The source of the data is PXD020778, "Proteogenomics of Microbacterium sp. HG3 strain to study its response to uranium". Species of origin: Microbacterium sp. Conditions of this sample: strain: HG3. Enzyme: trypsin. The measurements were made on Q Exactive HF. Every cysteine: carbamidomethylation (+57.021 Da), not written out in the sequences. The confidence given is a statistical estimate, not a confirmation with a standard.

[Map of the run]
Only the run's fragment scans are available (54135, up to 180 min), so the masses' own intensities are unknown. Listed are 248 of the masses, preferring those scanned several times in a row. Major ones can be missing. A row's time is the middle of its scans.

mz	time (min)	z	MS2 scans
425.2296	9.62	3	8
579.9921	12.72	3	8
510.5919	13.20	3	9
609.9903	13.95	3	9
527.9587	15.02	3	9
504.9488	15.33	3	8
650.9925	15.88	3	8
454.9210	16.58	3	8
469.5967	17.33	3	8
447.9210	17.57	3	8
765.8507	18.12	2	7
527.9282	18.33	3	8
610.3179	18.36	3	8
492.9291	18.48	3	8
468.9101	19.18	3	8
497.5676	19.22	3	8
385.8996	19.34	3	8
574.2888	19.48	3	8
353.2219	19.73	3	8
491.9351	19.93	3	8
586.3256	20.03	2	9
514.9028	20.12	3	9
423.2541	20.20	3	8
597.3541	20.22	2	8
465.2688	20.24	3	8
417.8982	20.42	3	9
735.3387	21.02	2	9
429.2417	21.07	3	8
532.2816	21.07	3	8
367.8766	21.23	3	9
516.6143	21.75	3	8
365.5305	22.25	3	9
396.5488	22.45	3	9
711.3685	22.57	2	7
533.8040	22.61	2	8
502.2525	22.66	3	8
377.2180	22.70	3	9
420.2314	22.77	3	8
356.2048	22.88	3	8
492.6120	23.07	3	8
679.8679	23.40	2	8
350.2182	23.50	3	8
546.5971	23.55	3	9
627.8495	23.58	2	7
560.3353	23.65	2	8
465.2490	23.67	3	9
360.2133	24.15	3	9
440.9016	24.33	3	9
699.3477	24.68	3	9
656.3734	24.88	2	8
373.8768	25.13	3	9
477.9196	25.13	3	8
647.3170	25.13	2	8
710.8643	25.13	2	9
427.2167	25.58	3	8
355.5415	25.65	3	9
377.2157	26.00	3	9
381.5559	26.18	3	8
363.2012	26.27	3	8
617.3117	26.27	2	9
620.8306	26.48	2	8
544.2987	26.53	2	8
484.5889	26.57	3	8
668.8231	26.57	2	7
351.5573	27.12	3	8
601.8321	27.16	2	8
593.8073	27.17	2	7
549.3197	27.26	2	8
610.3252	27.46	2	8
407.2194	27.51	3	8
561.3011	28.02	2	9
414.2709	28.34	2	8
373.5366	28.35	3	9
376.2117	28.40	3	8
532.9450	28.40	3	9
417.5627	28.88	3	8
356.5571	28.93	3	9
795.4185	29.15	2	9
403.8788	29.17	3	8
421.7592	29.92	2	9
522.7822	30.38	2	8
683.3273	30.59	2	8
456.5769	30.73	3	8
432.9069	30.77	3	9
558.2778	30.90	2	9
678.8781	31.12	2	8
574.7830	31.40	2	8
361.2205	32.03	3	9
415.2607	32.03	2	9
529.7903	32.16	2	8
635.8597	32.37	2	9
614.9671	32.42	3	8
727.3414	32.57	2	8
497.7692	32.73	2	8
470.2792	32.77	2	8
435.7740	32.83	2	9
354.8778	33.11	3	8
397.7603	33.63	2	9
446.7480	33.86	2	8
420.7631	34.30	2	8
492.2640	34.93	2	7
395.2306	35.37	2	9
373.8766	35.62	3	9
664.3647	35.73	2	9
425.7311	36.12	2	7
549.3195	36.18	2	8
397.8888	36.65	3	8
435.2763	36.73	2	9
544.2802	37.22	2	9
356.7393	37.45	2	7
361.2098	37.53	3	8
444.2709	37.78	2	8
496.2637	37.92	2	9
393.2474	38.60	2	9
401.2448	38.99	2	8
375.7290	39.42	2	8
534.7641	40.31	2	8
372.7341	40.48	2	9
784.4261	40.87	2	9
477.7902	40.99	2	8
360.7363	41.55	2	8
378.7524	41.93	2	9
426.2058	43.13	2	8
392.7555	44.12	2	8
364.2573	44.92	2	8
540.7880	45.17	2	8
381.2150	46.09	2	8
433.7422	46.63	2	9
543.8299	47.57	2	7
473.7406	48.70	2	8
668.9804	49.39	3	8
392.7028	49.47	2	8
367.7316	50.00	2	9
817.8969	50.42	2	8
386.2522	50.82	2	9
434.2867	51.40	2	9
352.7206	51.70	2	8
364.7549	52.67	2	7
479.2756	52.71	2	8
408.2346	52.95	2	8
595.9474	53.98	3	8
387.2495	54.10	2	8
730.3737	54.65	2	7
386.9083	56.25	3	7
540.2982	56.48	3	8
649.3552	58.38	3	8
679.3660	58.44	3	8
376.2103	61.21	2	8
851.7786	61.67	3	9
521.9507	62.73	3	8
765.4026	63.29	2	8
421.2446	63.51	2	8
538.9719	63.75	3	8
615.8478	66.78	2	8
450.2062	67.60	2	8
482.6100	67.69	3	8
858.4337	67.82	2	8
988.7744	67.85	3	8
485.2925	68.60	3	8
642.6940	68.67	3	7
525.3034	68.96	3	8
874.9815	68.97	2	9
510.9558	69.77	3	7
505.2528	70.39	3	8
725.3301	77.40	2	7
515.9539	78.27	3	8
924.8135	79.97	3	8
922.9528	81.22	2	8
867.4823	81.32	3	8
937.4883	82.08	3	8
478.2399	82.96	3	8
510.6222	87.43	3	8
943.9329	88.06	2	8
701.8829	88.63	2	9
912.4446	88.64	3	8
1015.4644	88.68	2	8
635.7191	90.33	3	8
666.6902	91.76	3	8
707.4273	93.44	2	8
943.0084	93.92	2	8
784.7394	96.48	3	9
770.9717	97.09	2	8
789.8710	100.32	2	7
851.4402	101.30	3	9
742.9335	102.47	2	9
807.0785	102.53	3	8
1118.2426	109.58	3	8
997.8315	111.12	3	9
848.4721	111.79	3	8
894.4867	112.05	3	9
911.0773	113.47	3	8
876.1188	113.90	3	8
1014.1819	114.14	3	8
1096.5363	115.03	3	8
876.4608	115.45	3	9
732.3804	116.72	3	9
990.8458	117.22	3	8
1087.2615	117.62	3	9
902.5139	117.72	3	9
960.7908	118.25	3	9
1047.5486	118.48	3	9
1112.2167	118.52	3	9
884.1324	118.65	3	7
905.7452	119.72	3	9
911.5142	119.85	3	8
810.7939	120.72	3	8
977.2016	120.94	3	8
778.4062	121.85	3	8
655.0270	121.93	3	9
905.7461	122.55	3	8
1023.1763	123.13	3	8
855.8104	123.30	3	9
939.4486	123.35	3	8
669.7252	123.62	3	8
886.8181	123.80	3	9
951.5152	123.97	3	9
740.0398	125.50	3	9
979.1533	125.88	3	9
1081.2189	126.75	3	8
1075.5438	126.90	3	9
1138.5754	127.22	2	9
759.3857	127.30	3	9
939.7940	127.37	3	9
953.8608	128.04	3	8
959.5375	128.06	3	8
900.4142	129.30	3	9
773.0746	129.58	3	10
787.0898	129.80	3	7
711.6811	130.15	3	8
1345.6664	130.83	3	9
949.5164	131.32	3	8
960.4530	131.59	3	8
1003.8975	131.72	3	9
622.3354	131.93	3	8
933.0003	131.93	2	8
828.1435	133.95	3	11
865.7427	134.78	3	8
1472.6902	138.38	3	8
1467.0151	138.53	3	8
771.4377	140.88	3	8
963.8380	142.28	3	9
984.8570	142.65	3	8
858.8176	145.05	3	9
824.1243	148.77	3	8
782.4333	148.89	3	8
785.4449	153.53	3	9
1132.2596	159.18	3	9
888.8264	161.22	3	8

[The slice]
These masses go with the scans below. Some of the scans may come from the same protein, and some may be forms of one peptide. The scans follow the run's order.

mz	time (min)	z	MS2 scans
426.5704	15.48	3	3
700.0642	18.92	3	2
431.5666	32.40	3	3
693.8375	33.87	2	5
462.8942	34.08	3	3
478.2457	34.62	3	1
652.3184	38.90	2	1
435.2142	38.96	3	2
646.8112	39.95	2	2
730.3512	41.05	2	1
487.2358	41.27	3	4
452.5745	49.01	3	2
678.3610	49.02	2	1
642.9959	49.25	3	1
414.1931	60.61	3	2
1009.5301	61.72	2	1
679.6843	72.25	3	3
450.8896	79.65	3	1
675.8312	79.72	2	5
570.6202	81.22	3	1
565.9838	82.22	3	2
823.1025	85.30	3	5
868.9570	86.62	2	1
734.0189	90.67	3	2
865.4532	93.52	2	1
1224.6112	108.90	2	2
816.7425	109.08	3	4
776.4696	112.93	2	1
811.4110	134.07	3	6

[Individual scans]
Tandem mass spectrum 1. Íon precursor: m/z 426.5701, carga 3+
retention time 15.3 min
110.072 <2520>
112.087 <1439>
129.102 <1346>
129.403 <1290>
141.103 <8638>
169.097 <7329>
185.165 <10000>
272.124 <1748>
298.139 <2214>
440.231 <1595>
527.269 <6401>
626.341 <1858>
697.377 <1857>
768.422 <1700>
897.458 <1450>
Fragment assignments: 110.072 = immonium H; 112.087 = immonium R-NH3; 141.103 = int PA-CO; 169.097 = int PA; 185.165 = a2; 272.124 = int AEA; 298.139 = int PAE; 440.231 = y4; 527.269 = y5; 626.341 = y6; 697.377 = y7; 768.422 = y8; 897.458 = y9
Hits: {"LVPAEAAVSAHGR": "99%"}

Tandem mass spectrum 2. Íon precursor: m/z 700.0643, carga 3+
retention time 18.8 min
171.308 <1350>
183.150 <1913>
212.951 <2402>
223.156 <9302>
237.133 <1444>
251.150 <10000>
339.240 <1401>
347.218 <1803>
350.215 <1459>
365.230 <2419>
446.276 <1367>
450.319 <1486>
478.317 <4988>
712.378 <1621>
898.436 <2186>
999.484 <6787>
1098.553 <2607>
Fragment assignments: 223.156 = int HI-CO; 237.133 = int VH; 251.150 = int HI; 339.240 = int PIK; 347.218 = b3-H2O; 365.230 = b3; 446.276 = y4; 450.319 = a4; 478.317 = b4; 712.378 = y6; 898.436 = y8; 999.484 = y9; 1098.553 = y10
Hits: {"KVHIPSPIKVTGEHEATVR": "90%"}

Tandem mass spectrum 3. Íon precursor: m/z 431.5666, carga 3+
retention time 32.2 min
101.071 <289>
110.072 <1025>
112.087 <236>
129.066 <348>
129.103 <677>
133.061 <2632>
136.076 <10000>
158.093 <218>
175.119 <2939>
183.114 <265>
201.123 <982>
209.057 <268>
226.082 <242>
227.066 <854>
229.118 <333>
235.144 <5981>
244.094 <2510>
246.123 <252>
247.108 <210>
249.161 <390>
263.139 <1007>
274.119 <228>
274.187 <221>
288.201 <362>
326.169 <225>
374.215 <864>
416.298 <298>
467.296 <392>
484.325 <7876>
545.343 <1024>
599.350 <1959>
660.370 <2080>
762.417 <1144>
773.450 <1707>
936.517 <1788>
Fragment assignments: 101.071 = immonium Q; 112.087 = immonium R-NH3; 136.076 = immonium Y; 158.093 = y1-NH3; 175.119 = y1; 201.123 = a2; 229.118 = b2; 244.094 = int DQ; 288.201 = y2; 416.298 = y3; 545.343 = y4; 660.370 = y5; 773.450 = y6; 936.517 = y7
Hits: {"IDQYLDEKLR": "99%"}

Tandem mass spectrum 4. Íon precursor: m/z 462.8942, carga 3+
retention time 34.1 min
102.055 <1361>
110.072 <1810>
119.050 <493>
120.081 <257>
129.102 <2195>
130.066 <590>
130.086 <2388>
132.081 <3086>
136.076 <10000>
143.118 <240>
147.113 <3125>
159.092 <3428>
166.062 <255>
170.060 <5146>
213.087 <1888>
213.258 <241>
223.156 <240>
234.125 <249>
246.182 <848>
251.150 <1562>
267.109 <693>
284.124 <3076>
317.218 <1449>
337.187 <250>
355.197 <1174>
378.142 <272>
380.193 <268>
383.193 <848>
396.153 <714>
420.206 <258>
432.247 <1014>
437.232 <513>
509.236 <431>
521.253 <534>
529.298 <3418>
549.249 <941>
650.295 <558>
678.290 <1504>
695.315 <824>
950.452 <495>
Fragment assignments: 102.055 = immonium E; 110.072 = immonium H; 129.102 = y1-H2O; 130.086 = y1-NH3; 136.076 = immonium Y; 147.113 = y1; 159.092 = immonium W; 213.087 = int PD; 223.156 = int LH-CO; 246.182 = y2; 251.150 = int LH; 267.109 = int HE; 284.124 = int PDA; 317.218 = y3; 378.142 = int HEE-H2O; 380.193 = int LHE; 383.193 = int PDAV; 396.153 = int HEE; 432.247 = y4; 437.232 = b3; 509.236 = int LHEE; 529.298 = y5; 695.315 = b5; 950.452 = y8
Hits: {"WLHEEYPDAVK": "99%"}

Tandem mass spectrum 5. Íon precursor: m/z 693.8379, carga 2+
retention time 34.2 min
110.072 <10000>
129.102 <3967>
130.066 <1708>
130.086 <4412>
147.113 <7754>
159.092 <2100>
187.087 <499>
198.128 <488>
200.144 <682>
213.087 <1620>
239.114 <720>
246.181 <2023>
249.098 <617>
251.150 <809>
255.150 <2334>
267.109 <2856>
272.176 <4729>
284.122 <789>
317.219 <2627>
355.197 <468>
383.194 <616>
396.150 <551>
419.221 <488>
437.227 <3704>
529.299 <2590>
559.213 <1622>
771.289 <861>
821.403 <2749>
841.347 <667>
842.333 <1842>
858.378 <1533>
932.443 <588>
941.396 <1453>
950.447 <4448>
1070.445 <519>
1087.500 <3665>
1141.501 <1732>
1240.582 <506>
Same neutral mass as scan 4, at another charge and at about the same time. Shared peaks include that scan's b3, y1, y2, y3, y5 and y8.
Fragment assignments: 110.072 = immonium H; 129.102 = y1-H2O; 130.086 = y1-NH3; 147.113 = y1; 159.092 = immonium W; 213.087 = int PD; 239.114 = int HE-CO; 246.181 = y2; 249.098 = int HE-H2O; 251.150 = int LH; 267.109 = int HE; 272.176 = a2; 284.122 = int PDA; 317.219 = y3; 383.194 = int PDAV; 396.150 = int HEE; 419.221 = b3-H2O; 437.227 = b3; 529.299 = y5; 559.213 = int HEEY; 821.403 = y7; 858.378 = b6; 932.443 = y8-H2O; 950.447 = y8; 1070.445 = b8; 1087.500 = y9; 1141.501 = b9; 1240.582 = b10
Hits: {"WLHEEYPDAVK": "99%"}

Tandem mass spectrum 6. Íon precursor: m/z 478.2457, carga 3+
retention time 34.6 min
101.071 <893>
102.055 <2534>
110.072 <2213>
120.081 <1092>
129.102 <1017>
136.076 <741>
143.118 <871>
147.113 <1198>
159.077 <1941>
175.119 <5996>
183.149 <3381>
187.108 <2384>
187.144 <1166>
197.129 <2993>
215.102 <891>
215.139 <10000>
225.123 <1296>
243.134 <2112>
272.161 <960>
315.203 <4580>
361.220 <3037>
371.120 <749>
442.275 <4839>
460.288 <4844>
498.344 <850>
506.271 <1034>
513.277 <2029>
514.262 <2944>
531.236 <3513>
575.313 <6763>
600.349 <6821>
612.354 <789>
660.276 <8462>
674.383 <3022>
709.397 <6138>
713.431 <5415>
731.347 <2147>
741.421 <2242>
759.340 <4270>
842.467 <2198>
Fragment assignments: 102.055 = immonium E; 175.119 = y1; 361.220 = y3; 442.275 = y4-H2O; 460.288 = y4; 531.236 = b5; 575.313 = y5; 660.276 = b6; 674.383 = y6; 731.347 = a7; 759.340 = b7
Hits: {"RMGADEVVDVSVR": "99%"}

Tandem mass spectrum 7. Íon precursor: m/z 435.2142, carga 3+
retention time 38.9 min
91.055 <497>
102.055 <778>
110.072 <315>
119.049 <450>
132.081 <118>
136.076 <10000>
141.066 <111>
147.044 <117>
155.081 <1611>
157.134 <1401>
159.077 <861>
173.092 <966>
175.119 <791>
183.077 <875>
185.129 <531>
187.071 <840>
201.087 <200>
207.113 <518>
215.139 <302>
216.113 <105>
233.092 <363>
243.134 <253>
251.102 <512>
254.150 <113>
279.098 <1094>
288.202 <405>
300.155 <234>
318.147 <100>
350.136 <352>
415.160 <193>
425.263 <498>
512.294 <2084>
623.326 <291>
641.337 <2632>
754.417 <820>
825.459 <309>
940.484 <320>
Fragment assignments: 102.055 = a1; 110.072 = immonium H; 136.076 = immonium Y; 157.134 = int AL-CO; 159.077 = int DA-CO; 173.092 = a2; 175.119 = y1; 183.077 = b2-H2O; 185.129 = int AL; 187.071 = int DA; 201.087 = b2; 215.139 = int LE-CO; 243.134 = int LE; 251.102 = int YD-CO; 279.098 = int YD; 288.202 = y2; 300.155 = int DAL; 350.136 = int AYD; 425.263 = y3; 512.294 = y4; 623.326 = y5-H2O; 641.337 = y5; 754.417 = y6; 825.459 = y7; 940.484 = y8
Hits: {"EAYDALESHLR": "99%"}

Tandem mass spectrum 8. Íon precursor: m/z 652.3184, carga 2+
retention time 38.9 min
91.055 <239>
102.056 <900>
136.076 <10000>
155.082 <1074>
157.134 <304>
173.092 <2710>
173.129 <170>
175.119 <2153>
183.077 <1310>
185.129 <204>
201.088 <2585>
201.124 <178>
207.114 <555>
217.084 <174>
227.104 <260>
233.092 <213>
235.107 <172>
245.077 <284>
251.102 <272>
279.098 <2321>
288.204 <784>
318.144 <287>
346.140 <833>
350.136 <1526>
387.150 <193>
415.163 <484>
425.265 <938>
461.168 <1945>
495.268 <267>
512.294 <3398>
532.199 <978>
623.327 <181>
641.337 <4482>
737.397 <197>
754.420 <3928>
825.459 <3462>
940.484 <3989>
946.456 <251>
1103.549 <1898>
Same neutral mass as scan 7, in a different charge state and at about the same time. Recurring here: scan 7's y1, y2, y3, y4, y5, y6, y7 and y8.
Fragment assignments: 102.056 = a1; 136.076 = immonium Y; 157.134 = int AL-CO; 173.092 = a2; 175.119 = y1; 183.077 = b2-H2O; 185.129 = int AL; 201.088 = b2; 207.114 = int AY-CO; 217.084 = int ES; 235.107 = int AY; 251.102 = int YD-CO; 279.098 = int YD; 288.204 = y2; 346.140 = b3-H2O; 350.136 = int AYD; 425.265 = y3; 461.168 = b4-H2O; 495.268 = y4-NH3; 512.294 = y4; 532.199 = b5-H2O; 623.327 = y5-H2O; 641.337 = y5; 737.397 = y6-NH3; 754.420 = y6; 825.459 = y7; 940.484 = y8; 1103.549 = y9
Hits: {"EAYDALESHLR": "99%"}

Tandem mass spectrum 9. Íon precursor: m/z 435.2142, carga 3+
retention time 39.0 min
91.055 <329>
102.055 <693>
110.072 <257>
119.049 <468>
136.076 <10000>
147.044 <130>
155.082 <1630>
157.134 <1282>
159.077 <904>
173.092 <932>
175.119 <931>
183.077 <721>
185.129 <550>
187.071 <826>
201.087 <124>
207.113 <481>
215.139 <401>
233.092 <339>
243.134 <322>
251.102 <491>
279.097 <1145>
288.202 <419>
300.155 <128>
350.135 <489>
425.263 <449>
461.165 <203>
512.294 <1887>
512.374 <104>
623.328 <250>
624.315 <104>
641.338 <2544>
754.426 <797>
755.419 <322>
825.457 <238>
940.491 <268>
The same precursor as scan 7 and at about the same time. The peaks in common include scan 7's y1, y2, y3, y4, y5, y6, y7 and y8.
Fragment assignments: 102.055 = a1; 110.072 = immonium H; 136.076 = immonium Y; 157.134 = int AL-CO; 159.077 = int DA-CO; 173.092 = a2; 175.119 = y1; 183.077 = b2-H2O; 185.129 = int AL; 187.071 = int DA; 201.087 = b2; 215.139 = int LE-CO; 243.134 = int LE; 251.102 = int YD-CO; 279.097 = int YD; 288.202 = y2; 300.155 = int DAL; 350.135 = int AYD; 425.263 = y3; 461.165 = b4-H2O; 512.294 = y4; 623.328 = y5-H2O; 624.315 = y5-NH3; 641.338 = y5; 754.426 = y6; 825.457 = y7; 940.491 = y8
Hits: {"EAYDALESHLR": "99%"}

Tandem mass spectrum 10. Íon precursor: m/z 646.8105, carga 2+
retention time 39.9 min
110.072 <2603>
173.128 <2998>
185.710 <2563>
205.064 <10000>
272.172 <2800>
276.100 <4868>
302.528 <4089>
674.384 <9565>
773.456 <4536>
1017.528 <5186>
Fragment assignments: 205.064 = b2; 276.100 = b3; 674.384 = y6; 773.456 = y7; 1017.528 = y9
Hits: {"M[+15.9949]GADEVVDVSVR": "90%"}

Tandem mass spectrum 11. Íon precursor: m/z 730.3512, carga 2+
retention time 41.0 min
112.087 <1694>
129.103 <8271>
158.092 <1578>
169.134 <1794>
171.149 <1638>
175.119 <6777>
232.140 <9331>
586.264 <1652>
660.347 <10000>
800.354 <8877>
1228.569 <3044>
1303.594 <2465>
Fragment assignments: 112.087 = immonium R-NH3; 158.092 = y1-NH3; 175.119 = y1; 232.140 = y2; 586.264 = b5; 660.347 = y5; 800.354 = b7; 1228.569 = b10; 1303.594 = y11
Hits: {"RGENEVDWIEGR": "90%"}

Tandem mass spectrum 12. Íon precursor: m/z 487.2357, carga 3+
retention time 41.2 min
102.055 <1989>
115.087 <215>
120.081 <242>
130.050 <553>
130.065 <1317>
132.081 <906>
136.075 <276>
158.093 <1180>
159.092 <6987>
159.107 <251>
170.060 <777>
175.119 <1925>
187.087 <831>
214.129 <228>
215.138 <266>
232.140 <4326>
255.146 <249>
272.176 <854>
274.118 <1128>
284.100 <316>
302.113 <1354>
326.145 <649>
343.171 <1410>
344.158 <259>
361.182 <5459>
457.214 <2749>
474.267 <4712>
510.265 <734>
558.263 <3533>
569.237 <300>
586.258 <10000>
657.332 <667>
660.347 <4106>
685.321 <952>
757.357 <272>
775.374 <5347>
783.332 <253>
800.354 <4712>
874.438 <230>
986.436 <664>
The same neutral mass as scan 11, at another charge and at about the same time. Recurring here: that scan's b5, b7, y1, y2 and y5.
Fragment assignments: 102.055 = immonium E; 158.093 = y1-NH3; 159.092 = immonium W; 175.119 = y1; 214.129 = b2; 232.140 = y2; 274.118 = int DW-CO; 302.113 = int DW; 326.145 = b3-NH3; 343.171 = b3; 344.158 = y3-NH3; 361.182 = y3; 457.214 = b4; 474.267 = y4; 558.263 = a5; 569.237 = b5-NH3; 586.258 = b5; 657.332 = a6; 660.347 = y5; 685.321 = b6; 757.357 = y6-H2O; 775.374 = y6; 783.332 = b7-NH3; 800.354 = b7; 874.438 = y7; 986.436 = b8
Hits: {"RGENEVDWIEGR": "99%"}

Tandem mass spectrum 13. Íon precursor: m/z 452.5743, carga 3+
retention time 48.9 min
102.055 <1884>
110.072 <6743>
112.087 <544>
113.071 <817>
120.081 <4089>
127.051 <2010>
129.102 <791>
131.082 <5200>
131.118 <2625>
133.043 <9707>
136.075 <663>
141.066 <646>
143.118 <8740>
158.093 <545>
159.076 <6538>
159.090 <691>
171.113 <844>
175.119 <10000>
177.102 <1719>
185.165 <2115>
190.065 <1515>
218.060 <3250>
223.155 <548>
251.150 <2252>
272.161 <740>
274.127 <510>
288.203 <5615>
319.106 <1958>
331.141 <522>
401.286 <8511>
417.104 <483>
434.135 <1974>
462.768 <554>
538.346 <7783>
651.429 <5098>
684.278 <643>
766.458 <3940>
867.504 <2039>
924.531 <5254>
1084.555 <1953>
Fragment assignments: 110.072 = immonium H; 112.087 = immonium R-NH3; 131.082 = a2; 133.043 = immonium C(cam); 141.066 = b2-H2O; 143.118 = int GI-CO; 158.093 = y1-NH3; 159.076 = b2; 171.113 = int GI; 175.119 = y1; 190.065 = int CG-CO; 218.060 = int CG; 223.155 = int LH-CO; 251.150 = int LH; 272.161 = b3; 288.203 = y2; 319.106 = int CGT; 331.141 = int GIC; 401.286 = y3; 434.135 = int CGTD; 462.768 = y8++; 538.346 = y4; 651.429 = y5; 766.458 = y6; 867.504 = y7; 924.531 = y8; 1084.555 = y9
Hits: {"TGICGTDLHILR": "99%"}

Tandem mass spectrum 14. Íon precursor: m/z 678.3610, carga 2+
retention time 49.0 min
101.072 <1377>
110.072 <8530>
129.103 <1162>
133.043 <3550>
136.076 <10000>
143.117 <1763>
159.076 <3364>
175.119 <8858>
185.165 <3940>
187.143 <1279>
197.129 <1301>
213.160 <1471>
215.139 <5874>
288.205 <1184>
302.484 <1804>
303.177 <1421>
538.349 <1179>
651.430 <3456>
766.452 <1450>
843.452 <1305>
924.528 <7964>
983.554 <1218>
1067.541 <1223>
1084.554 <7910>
Same neutral mass as scan 13, in a different charge state and at about the same time. Shared peaks include that scan's b2, y1, y2, y4, y5, y6, y8 and y9.
Fragment assignments: 110.072 = immonium H; 133.043 = immonium C(cam); 159.076 = b2; 175.119 = y1; 288.205 = y2; 538.349 = y4; 651.430 = y5; 766.452 = y6; 924.528 = y8; 1067.541 = y9-NH3; 1084.554 = y9
Hits: {"TGICGTDLHILR": "99%"}

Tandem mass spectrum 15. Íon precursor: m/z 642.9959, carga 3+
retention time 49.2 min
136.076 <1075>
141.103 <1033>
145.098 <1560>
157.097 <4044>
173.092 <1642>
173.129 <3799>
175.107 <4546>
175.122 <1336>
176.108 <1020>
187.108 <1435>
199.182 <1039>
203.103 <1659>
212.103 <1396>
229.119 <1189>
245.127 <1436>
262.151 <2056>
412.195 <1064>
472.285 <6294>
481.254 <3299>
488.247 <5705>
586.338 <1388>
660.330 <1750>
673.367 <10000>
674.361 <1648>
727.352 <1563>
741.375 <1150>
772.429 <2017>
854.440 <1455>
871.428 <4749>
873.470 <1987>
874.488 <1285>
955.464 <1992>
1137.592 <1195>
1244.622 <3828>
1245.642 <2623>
Fragment assignments: 136.076 = immonium Y; 175.107 = a2; 175.122 = y1; 203.103 = b2; 245.127 = y2-NH3; 262.151 = y2; 481.254 = int PFVH; 488.247 = y4; 660.330 = y6; 741.375 = int PFVHPY; 871.428 = y8; 1244.622 = y11
Hits: {"TTPFVHPYIPNTAPESR": "90%"}
Likely also present: FTGHQGVLDVTVSNPSIR, 3+, precursor 643.01. Ions: 472.285 = y4; 673.367 = y6; 727.352 = b7; 772.429 = y7; 955.464 = b9

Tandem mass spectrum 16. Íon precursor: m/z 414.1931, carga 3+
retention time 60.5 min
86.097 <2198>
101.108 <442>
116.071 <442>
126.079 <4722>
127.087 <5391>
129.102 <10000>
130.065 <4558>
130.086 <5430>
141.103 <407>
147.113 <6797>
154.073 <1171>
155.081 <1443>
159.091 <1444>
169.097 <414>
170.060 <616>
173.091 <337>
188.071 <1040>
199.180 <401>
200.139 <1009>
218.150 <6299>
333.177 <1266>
Fragment assignments: no assignments
Hits: unidentified

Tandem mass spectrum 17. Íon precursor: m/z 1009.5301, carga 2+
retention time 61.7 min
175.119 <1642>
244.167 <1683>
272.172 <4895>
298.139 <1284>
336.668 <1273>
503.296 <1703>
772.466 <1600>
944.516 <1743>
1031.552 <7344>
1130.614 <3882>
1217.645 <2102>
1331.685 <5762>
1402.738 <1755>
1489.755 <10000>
Fragment assignments: 175.119 = y1; 244.167 = a3; 503.296 = y5; 772.466 = y8; 944.516 = y10; 1031.552 = y11; 1130.614 = y12; 1217.645 = y13; 1331.685 = y14; 1402.738 = y15; 1489.755 = y16
Hits: {"GLTGSISANSVSGDVAVTGAVR": "90%"}

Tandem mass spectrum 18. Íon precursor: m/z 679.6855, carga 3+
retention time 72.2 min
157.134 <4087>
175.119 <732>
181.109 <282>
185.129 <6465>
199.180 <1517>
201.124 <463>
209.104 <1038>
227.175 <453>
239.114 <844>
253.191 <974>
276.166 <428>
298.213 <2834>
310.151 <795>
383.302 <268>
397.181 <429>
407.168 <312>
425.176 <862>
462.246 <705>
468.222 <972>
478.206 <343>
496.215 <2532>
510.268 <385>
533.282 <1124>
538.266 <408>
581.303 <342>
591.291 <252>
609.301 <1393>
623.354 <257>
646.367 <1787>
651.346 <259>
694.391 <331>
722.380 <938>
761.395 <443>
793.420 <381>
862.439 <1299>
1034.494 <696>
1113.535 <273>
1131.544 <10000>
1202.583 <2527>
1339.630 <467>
Fragment assignments: 157.134 = a2; 175.119 = y1; 181.109 = int HA-CO; 185.129 = b2; 199.180 = int LL-CO; 209.104 = int HA; 227.175 = int LL; 239.114 = int TH; 276.166 = y2; 298.213 = b3; 310.151 = int THA; 425.176 = int GETH; 462.246 = y3; 533.282 = y4; 646.367 = y5; 761.395 = y6; 862.439 = y7; 1034.494 = y9; 1113.535 = y10-H2O; 1131.544 = y10; 1202.583 = y11; 1339.630 = y12
Hits: {"LALLGETHAPGDTDLAWTR": "99%"}

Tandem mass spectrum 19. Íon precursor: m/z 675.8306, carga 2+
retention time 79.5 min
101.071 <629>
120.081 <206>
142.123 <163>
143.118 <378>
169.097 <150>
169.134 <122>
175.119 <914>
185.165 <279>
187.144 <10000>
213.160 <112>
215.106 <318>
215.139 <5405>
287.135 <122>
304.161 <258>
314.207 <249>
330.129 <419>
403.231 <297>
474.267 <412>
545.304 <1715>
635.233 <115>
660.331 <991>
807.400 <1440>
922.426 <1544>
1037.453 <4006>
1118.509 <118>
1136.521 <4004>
Fragment assignments: 120.081 = immonium F; 175.119 = y1; 185.165 = int LV-CO; 187.144 = a2; 213.160 = int LV; 215.139 = b2; 287.135 = y2-NH3; 304.161 = y2; 314.207 = b3; 330.129 = int VDD; 403.231 = y3; 474.267 = y4; 545.304 = y5; 660.331 = y6; 807.400 = y7; 922.426 = y8; 1037.453 = y9; 1118.509 = y10-H2O; 1136.521 = y10
Hits: {"TLVDDFDAAVER": "99%"}

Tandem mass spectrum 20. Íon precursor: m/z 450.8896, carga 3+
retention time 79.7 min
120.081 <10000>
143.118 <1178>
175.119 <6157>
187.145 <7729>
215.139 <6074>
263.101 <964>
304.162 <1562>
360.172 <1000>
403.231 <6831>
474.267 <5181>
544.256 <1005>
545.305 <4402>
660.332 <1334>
The same neutral mass as scan 19, at another charge and at about the same time. Shared peaks include scan 19's b2, y1, y2, y3, y4, y5 and y6.
Fragment assignments: 120.081 = immonium F; 175.119 = y1; 187.145 = a2; 215.139 = b2; 263.101 = int DF; 304.162 = y2; 403.231 = y3; 474.267 = y4; 544.256 = b5; 545.305 = y5; 660.332 = y6
Hits: {"TLVDDFDAAVER": "99%"}

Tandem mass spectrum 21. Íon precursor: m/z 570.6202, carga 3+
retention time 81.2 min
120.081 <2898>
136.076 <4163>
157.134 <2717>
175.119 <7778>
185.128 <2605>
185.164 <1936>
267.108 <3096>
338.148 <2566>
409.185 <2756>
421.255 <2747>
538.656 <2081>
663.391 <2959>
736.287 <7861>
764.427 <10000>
Fragment assignments: 120.081 = immonium F; 175.119 = y1; 267.108 = b2; 338.148 = b3; 409.185 = b4; 421.255 = y3; 663.391 = y5; 736.287 = b7; 764.427 = y6
Hits: {"EHAAPDDPLTELFVR": "99%"}

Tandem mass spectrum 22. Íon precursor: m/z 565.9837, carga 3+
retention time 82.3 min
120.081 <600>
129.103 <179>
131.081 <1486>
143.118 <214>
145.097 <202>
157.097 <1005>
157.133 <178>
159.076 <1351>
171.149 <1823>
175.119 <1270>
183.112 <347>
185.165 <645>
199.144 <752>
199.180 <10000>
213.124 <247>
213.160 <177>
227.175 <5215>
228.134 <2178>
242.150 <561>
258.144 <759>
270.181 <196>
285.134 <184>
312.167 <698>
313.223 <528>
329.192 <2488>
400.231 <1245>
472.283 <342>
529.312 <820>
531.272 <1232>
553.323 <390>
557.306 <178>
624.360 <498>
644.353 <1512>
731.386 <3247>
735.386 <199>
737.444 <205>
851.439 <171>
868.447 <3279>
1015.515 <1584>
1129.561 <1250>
Fragment assignments: 120.081 = immonium F; 129.103 = int VG-CO; 157.097 = int VG; 175.119 = y1; 185.165 = int LV-CO; 199.180 = a2; 213.160 = int LV; 227.175 = b2; 228.134 = int LN; 242.150 = int GAL; 270.181 = int LVG; 285.134 = int FH; 312.167 = y3-NH3; 329.192 = y3; 400.231 = y4; 531.272 = y5; 644.353 = y6; 731.386 = y7; 735.386 = y14++; 868.447 = y8; 1015.515 = y9; 1129.561 = y10
Hits: {"LLVGALNFHSLMAPGR": "99%"}

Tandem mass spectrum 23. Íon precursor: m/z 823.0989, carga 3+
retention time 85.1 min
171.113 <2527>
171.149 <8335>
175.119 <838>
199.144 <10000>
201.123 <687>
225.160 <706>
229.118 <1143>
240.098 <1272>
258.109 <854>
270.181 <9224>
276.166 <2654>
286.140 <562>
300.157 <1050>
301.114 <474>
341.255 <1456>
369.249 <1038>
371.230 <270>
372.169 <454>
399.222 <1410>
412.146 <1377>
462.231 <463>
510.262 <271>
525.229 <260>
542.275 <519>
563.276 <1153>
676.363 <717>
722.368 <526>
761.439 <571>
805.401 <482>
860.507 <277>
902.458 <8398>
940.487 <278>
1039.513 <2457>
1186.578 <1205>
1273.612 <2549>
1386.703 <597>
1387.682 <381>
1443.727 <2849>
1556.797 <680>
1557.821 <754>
Fragment assignments: 171.113 = int VA; 171.149 = a2; 175.119 = y1; 199.144 = b2; 201.123 = int LS; 229.118 = int VE; 240.098 = int EQ-H2O; 258.109 = int EQ; 270.181 = b3; 276.166 = y2; 286.140 = int GDL; 300.157 = int AVE; 301.114 = int QGD; 341.255 = a4; 369.249 = b4; 371.230 = int LGLS; 372.169 = int SFH; 399.222 = int VAVE; 462.231 = y4; 563.276 = y5; 676.363 = y6; 722.368 = y13++; 805.401 = y7; 902.458 = y8; 1039.513 = y9; 1186.578 = y10; 1273.612 = y11; 1386.703 = y12; 1443.727 = y13; 1556.797 = y14
Hits: {"VVAVEQGDLLGLSFHPEITGETR": "99%"}

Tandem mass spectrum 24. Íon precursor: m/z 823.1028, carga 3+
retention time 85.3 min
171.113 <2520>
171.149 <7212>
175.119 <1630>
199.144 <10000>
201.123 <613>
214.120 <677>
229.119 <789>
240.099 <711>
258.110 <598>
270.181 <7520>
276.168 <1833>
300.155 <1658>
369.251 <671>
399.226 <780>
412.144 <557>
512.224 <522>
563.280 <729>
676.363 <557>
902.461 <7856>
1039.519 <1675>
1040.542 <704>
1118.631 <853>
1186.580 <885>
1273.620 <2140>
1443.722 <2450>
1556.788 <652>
Same precursor as scan 23 and at about the same time. The peaks in common include scan 23's y2, y5, y6, y8, y9, y10, y11 and y13.
Fragment assignments: 171.113 = int VA; 171.149 = a2; 175.119 = y1; 199.144 = b2; 201.123 = int LS; 229.119 = int VE; 240.099 = int EQ-H2O; 258.110 = int EQ; 270.181 = b3; 276.168 = y2; 300.155 = int AVE; 369.251 = b4; 399.226 = int VAVE; 563.280 = y5; 676.363 = y6; 902.461 = y8; 1039.519 = y9; 1186.580 = y10; 1273.620 = y11; 1443.722 = y13
Hits: {"VVAVEQGDLLGLSFHPEITGETR": "99%"}

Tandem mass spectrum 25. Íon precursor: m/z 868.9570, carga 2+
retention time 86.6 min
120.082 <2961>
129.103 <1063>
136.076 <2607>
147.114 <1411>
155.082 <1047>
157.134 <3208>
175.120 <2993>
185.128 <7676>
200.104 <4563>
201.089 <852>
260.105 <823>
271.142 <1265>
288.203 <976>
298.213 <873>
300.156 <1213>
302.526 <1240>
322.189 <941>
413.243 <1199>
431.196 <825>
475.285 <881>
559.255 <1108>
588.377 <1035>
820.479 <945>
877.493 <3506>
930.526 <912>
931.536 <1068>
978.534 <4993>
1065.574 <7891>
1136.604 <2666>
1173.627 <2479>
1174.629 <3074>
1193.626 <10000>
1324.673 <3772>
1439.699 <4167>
Fragment assignments: 120.082 = immonium F; 157.134 = a2; 175.120 = y1; 185.128 = b2; 260.105 = int MGA; 288.203 = y2; 298.213 = b3; 300.156 = int ALD; 413.243 = b4; 431.196 = int ALDM; 820.479 = y7; 877.493 = y8; 978.534 = y9; 1065.574 = y10; 1136.604 = y11; 1193.626 = y12; 1324.673 = y13; 1439.699 = y14
Hits: {"LALDMGASTGGFTQVLR": "99%"}
Likely also present: AGAAEYGWNIDLGAISK, 2+, precursor 868.44. Ions: 147.114 = y1; 200.104 = b3; 271.142 = b4; 475.285 = y5; 588.377 = y6; 930.526 = y9; 1173.627 = y11

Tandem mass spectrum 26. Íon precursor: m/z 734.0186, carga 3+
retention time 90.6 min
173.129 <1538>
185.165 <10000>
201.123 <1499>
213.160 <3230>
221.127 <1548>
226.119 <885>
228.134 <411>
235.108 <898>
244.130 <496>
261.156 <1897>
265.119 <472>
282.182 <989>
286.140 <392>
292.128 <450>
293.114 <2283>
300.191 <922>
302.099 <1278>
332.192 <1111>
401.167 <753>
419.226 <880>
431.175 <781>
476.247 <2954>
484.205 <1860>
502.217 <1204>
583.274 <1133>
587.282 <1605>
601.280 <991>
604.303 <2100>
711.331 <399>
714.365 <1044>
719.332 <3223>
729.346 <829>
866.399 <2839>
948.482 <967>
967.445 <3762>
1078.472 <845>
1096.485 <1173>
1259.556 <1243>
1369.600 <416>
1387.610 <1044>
Fragment assignments: 173.129 = int IS-CO; 185.165 = a2; 201.123 = int IS; 213.160 = b2; 228.134 = int AVG; 235.108 = int AY; 244.130 = y2-NH3; 261.156 = y2; 265.119 = int YE-CO; 282.182 = b3-H2O; 286.140 = int DAV; 292.128 = int GAY; 293.114 = int YE; 300.191 = b3; 302.099 = int DDA; 332.192 = y3; 401.167 = int DDAV; 419.226 = y4; 431.175 = int SLDD; 476.247 = y5; 587.282 = y6-NH3; 604.303 = y6; 714.365 = b7; 719.332 = y7; 866.399 = y8; 967.445 = y9; 1078.472 = y10-H2O; 1096.485 = y10; 1259.556 = y11; 1369.600 = y13-H2O; 1387.610 = y13
Hits: {"VISLDDAVGAYETFDQGSANK": "99%"}

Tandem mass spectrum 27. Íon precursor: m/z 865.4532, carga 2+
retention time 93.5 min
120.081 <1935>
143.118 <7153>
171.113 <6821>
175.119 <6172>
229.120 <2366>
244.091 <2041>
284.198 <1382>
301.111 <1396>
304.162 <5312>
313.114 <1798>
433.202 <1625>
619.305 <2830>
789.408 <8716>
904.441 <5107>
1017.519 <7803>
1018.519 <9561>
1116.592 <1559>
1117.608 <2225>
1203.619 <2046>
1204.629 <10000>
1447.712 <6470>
Fragment assignments: 143.118 = a2; 171.113 = b2; 175.119 = y1; 229.120 = int ID; 244.091 = int DQ; 284.198 = b3; 304.162 = y2; 433.202 = y3; 619.305 = y5; 789.408 = y7; 904.441 = y8; 1017.519 = y9; 1018.519 = y9 13C; 1116.592 = y10; 1203.619 = y11
Hits: {"GLIDQSVLDGLSVEER": "99%"}

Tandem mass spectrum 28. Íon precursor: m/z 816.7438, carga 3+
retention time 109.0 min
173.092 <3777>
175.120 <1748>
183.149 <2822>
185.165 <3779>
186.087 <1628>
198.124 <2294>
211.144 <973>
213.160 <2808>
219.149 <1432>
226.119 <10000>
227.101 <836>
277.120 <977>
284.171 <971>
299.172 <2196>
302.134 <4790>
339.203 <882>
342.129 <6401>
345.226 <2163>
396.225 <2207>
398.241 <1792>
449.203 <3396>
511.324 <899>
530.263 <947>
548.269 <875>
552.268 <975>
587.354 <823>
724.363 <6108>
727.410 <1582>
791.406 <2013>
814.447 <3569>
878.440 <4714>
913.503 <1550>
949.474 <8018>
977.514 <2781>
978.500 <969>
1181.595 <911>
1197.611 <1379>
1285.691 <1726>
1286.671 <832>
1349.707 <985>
Fragment assignments: 173.092 = b2; 175.120 = y1; 226.119 = int PAG; 302.134 = b3; 342.129 = int PED; 345.226 = y3; 449.203 = b4; 530.263 = b5-H2O; 548.269 = b5; 552.268 = int PLPED; 587.354 = y5; 727.410 = y7-CH4SO; 791.406 = y7; 814.447 = y8-CH4SO; 878.440 = y8; 977.514 = y9; 1181.595 = y11; 1285.691 = y13-CH4SO; 1349.707 = y13
Hits: {"TAEFVPLPEDPAGFVSGM[+15.9949]IEGLR": "99%"}

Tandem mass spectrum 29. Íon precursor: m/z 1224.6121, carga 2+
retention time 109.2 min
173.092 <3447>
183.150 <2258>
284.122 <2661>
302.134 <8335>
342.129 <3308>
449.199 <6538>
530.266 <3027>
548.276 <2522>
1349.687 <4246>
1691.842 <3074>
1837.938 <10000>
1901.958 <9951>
Same neutral mass as scan 28, in a different charge state and at about the same time. Shared peaks include that scan's b2, b3, b4, b5 and y13.
Fragment assignments: 173.092 = b2; 284.122 = b3-H2O; 302.134 = b3; 342.129 = int PED; 449.199 = b4; 530.266 = b5-H2O; 548.276 = b5; 1349.687 = y13
Hits: {"TAEFVPLPEDPAGFVSGM[+15.9949]IEGLR": "60%"}

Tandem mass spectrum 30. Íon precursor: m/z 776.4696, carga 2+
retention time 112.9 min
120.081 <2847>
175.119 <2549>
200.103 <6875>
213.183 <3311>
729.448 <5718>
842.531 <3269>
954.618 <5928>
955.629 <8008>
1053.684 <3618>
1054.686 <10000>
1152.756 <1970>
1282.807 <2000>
Fragment assignments: 175.119 = y1; 200.103 = b3; 954.618 = y8; 1053.684 = y9; 1152.756 = y10
Hits: {"AAGAEVVILPMLVLR": "90%"}

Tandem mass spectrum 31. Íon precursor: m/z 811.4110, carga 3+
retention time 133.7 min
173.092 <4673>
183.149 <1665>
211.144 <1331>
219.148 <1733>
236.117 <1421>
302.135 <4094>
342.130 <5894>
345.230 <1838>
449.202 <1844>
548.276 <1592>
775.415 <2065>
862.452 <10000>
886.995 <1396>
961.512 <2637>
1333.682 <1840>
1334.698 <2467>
Compared with scan 28, this peptide measures about 16.00 Da lighter. The peaks in common include that scan's b2, b3, b4, b5 and y3. Shifted by that mass: that scan's y7 to 775.415, y8 to 862.452, y9 to 961.512, y13 to 1333.682.
Fragment assignments: 173.092 = b2; 183.149 = int PL-CO; 211.144 = int PL; 302.135 = b3; 342.130 = int PED; 345.230 = y3; 449.202 = b4; 548.276 = b5; 775.415 = y7; 862.452 = y8; 961.512 = y9; 1333.682 = y13
Hits: {"TAEFVPLPEDPAGFVSGMIEGLR": "90%"}

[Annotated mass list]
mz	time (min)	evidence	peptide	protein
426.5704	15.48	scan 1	LVPAEAAVSAHGR	-
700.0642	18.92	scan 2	KVHIPSPIKVTGEHEATVR	-
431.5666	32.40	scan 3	IDQYLDEKLR	-
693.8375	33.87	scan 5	WLHEEYPDAVK	-
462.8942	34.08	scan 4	WLHEEYPDAVK	-
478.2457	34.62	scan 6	RMGADEVVDVSVR	L-threonine 3-dehydrogenase (A0AAD3X5K5)
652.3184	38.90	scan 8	EAYDALESHLR	-
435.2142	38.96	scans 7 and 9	EAYDALESHLR	-
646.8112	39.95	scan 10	M[+15.9949]GADEVVDVSVR	L-threonine 3-dehydrogenase (A0AAD3X5K5)
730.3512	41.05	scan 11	RGENEVDWIEGR	-
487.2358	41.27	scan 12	RGENEVDWIEGR	-
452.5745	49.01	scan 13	TGICGTDLHILR	L-threonine 3-dehydrogenase (A0AAD3X5K5)
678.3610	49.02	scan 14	TGICGTDLHILR	L-threonine 3-dehydrogenase (A0AAD3X5K5)
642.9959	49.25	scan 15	TTPFVHPYIPNTAPESR	-
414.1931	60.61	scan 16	not assigned	-
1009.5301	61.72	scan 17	GLTGSISANSVSGDVAVTGAVR	-
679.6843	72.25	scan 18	LALLGETHAPGDTDLAWTR	-
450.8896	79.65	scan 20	TLVDDFDAAVER	-
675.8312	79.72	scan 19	TLVDDFDAAVER	-
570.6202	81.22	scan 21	EHAAPDDPLTELFVR	-
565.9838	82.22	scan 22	LLVGALNFHSLMAPGR	-
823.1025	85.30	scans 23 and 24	VVAVEQGDLLGLSFHPEITGETR	-
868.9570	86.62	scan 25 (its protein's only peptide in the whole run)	LALDMGASTGGFTQVLR	TlyA family RNA methyltransferase (A0AAD3X6D1) (rests on one peptide)
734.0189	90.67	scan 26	VISLDDAVGAYETFDQGSANK	-
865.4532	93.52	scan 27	GLIDQSVLDGLSVEER	-
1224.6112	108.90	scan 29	TAEFVPLPEDPAGFVSGM[+15.9949]IEGLR (uncertain)	-
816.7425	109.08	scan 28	TAEFVPLPEDPAGFVSGM[+15.9949]IEGLR	-
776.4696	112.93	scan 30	AAGAEVVILPMLVLR	-
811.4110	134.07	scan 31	TAEFVPLPEDPAGFVSGMIEGLR	-

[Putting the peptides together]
- Scans 6, 10, 13 and 14: 3 peptides of L-threonine 3-dehydrogenase (F6W70_09925, A0AAD3X5K5, Microbacterium maritypicum). These scans cover residues 35-46 and 206-218 of its 347 residues.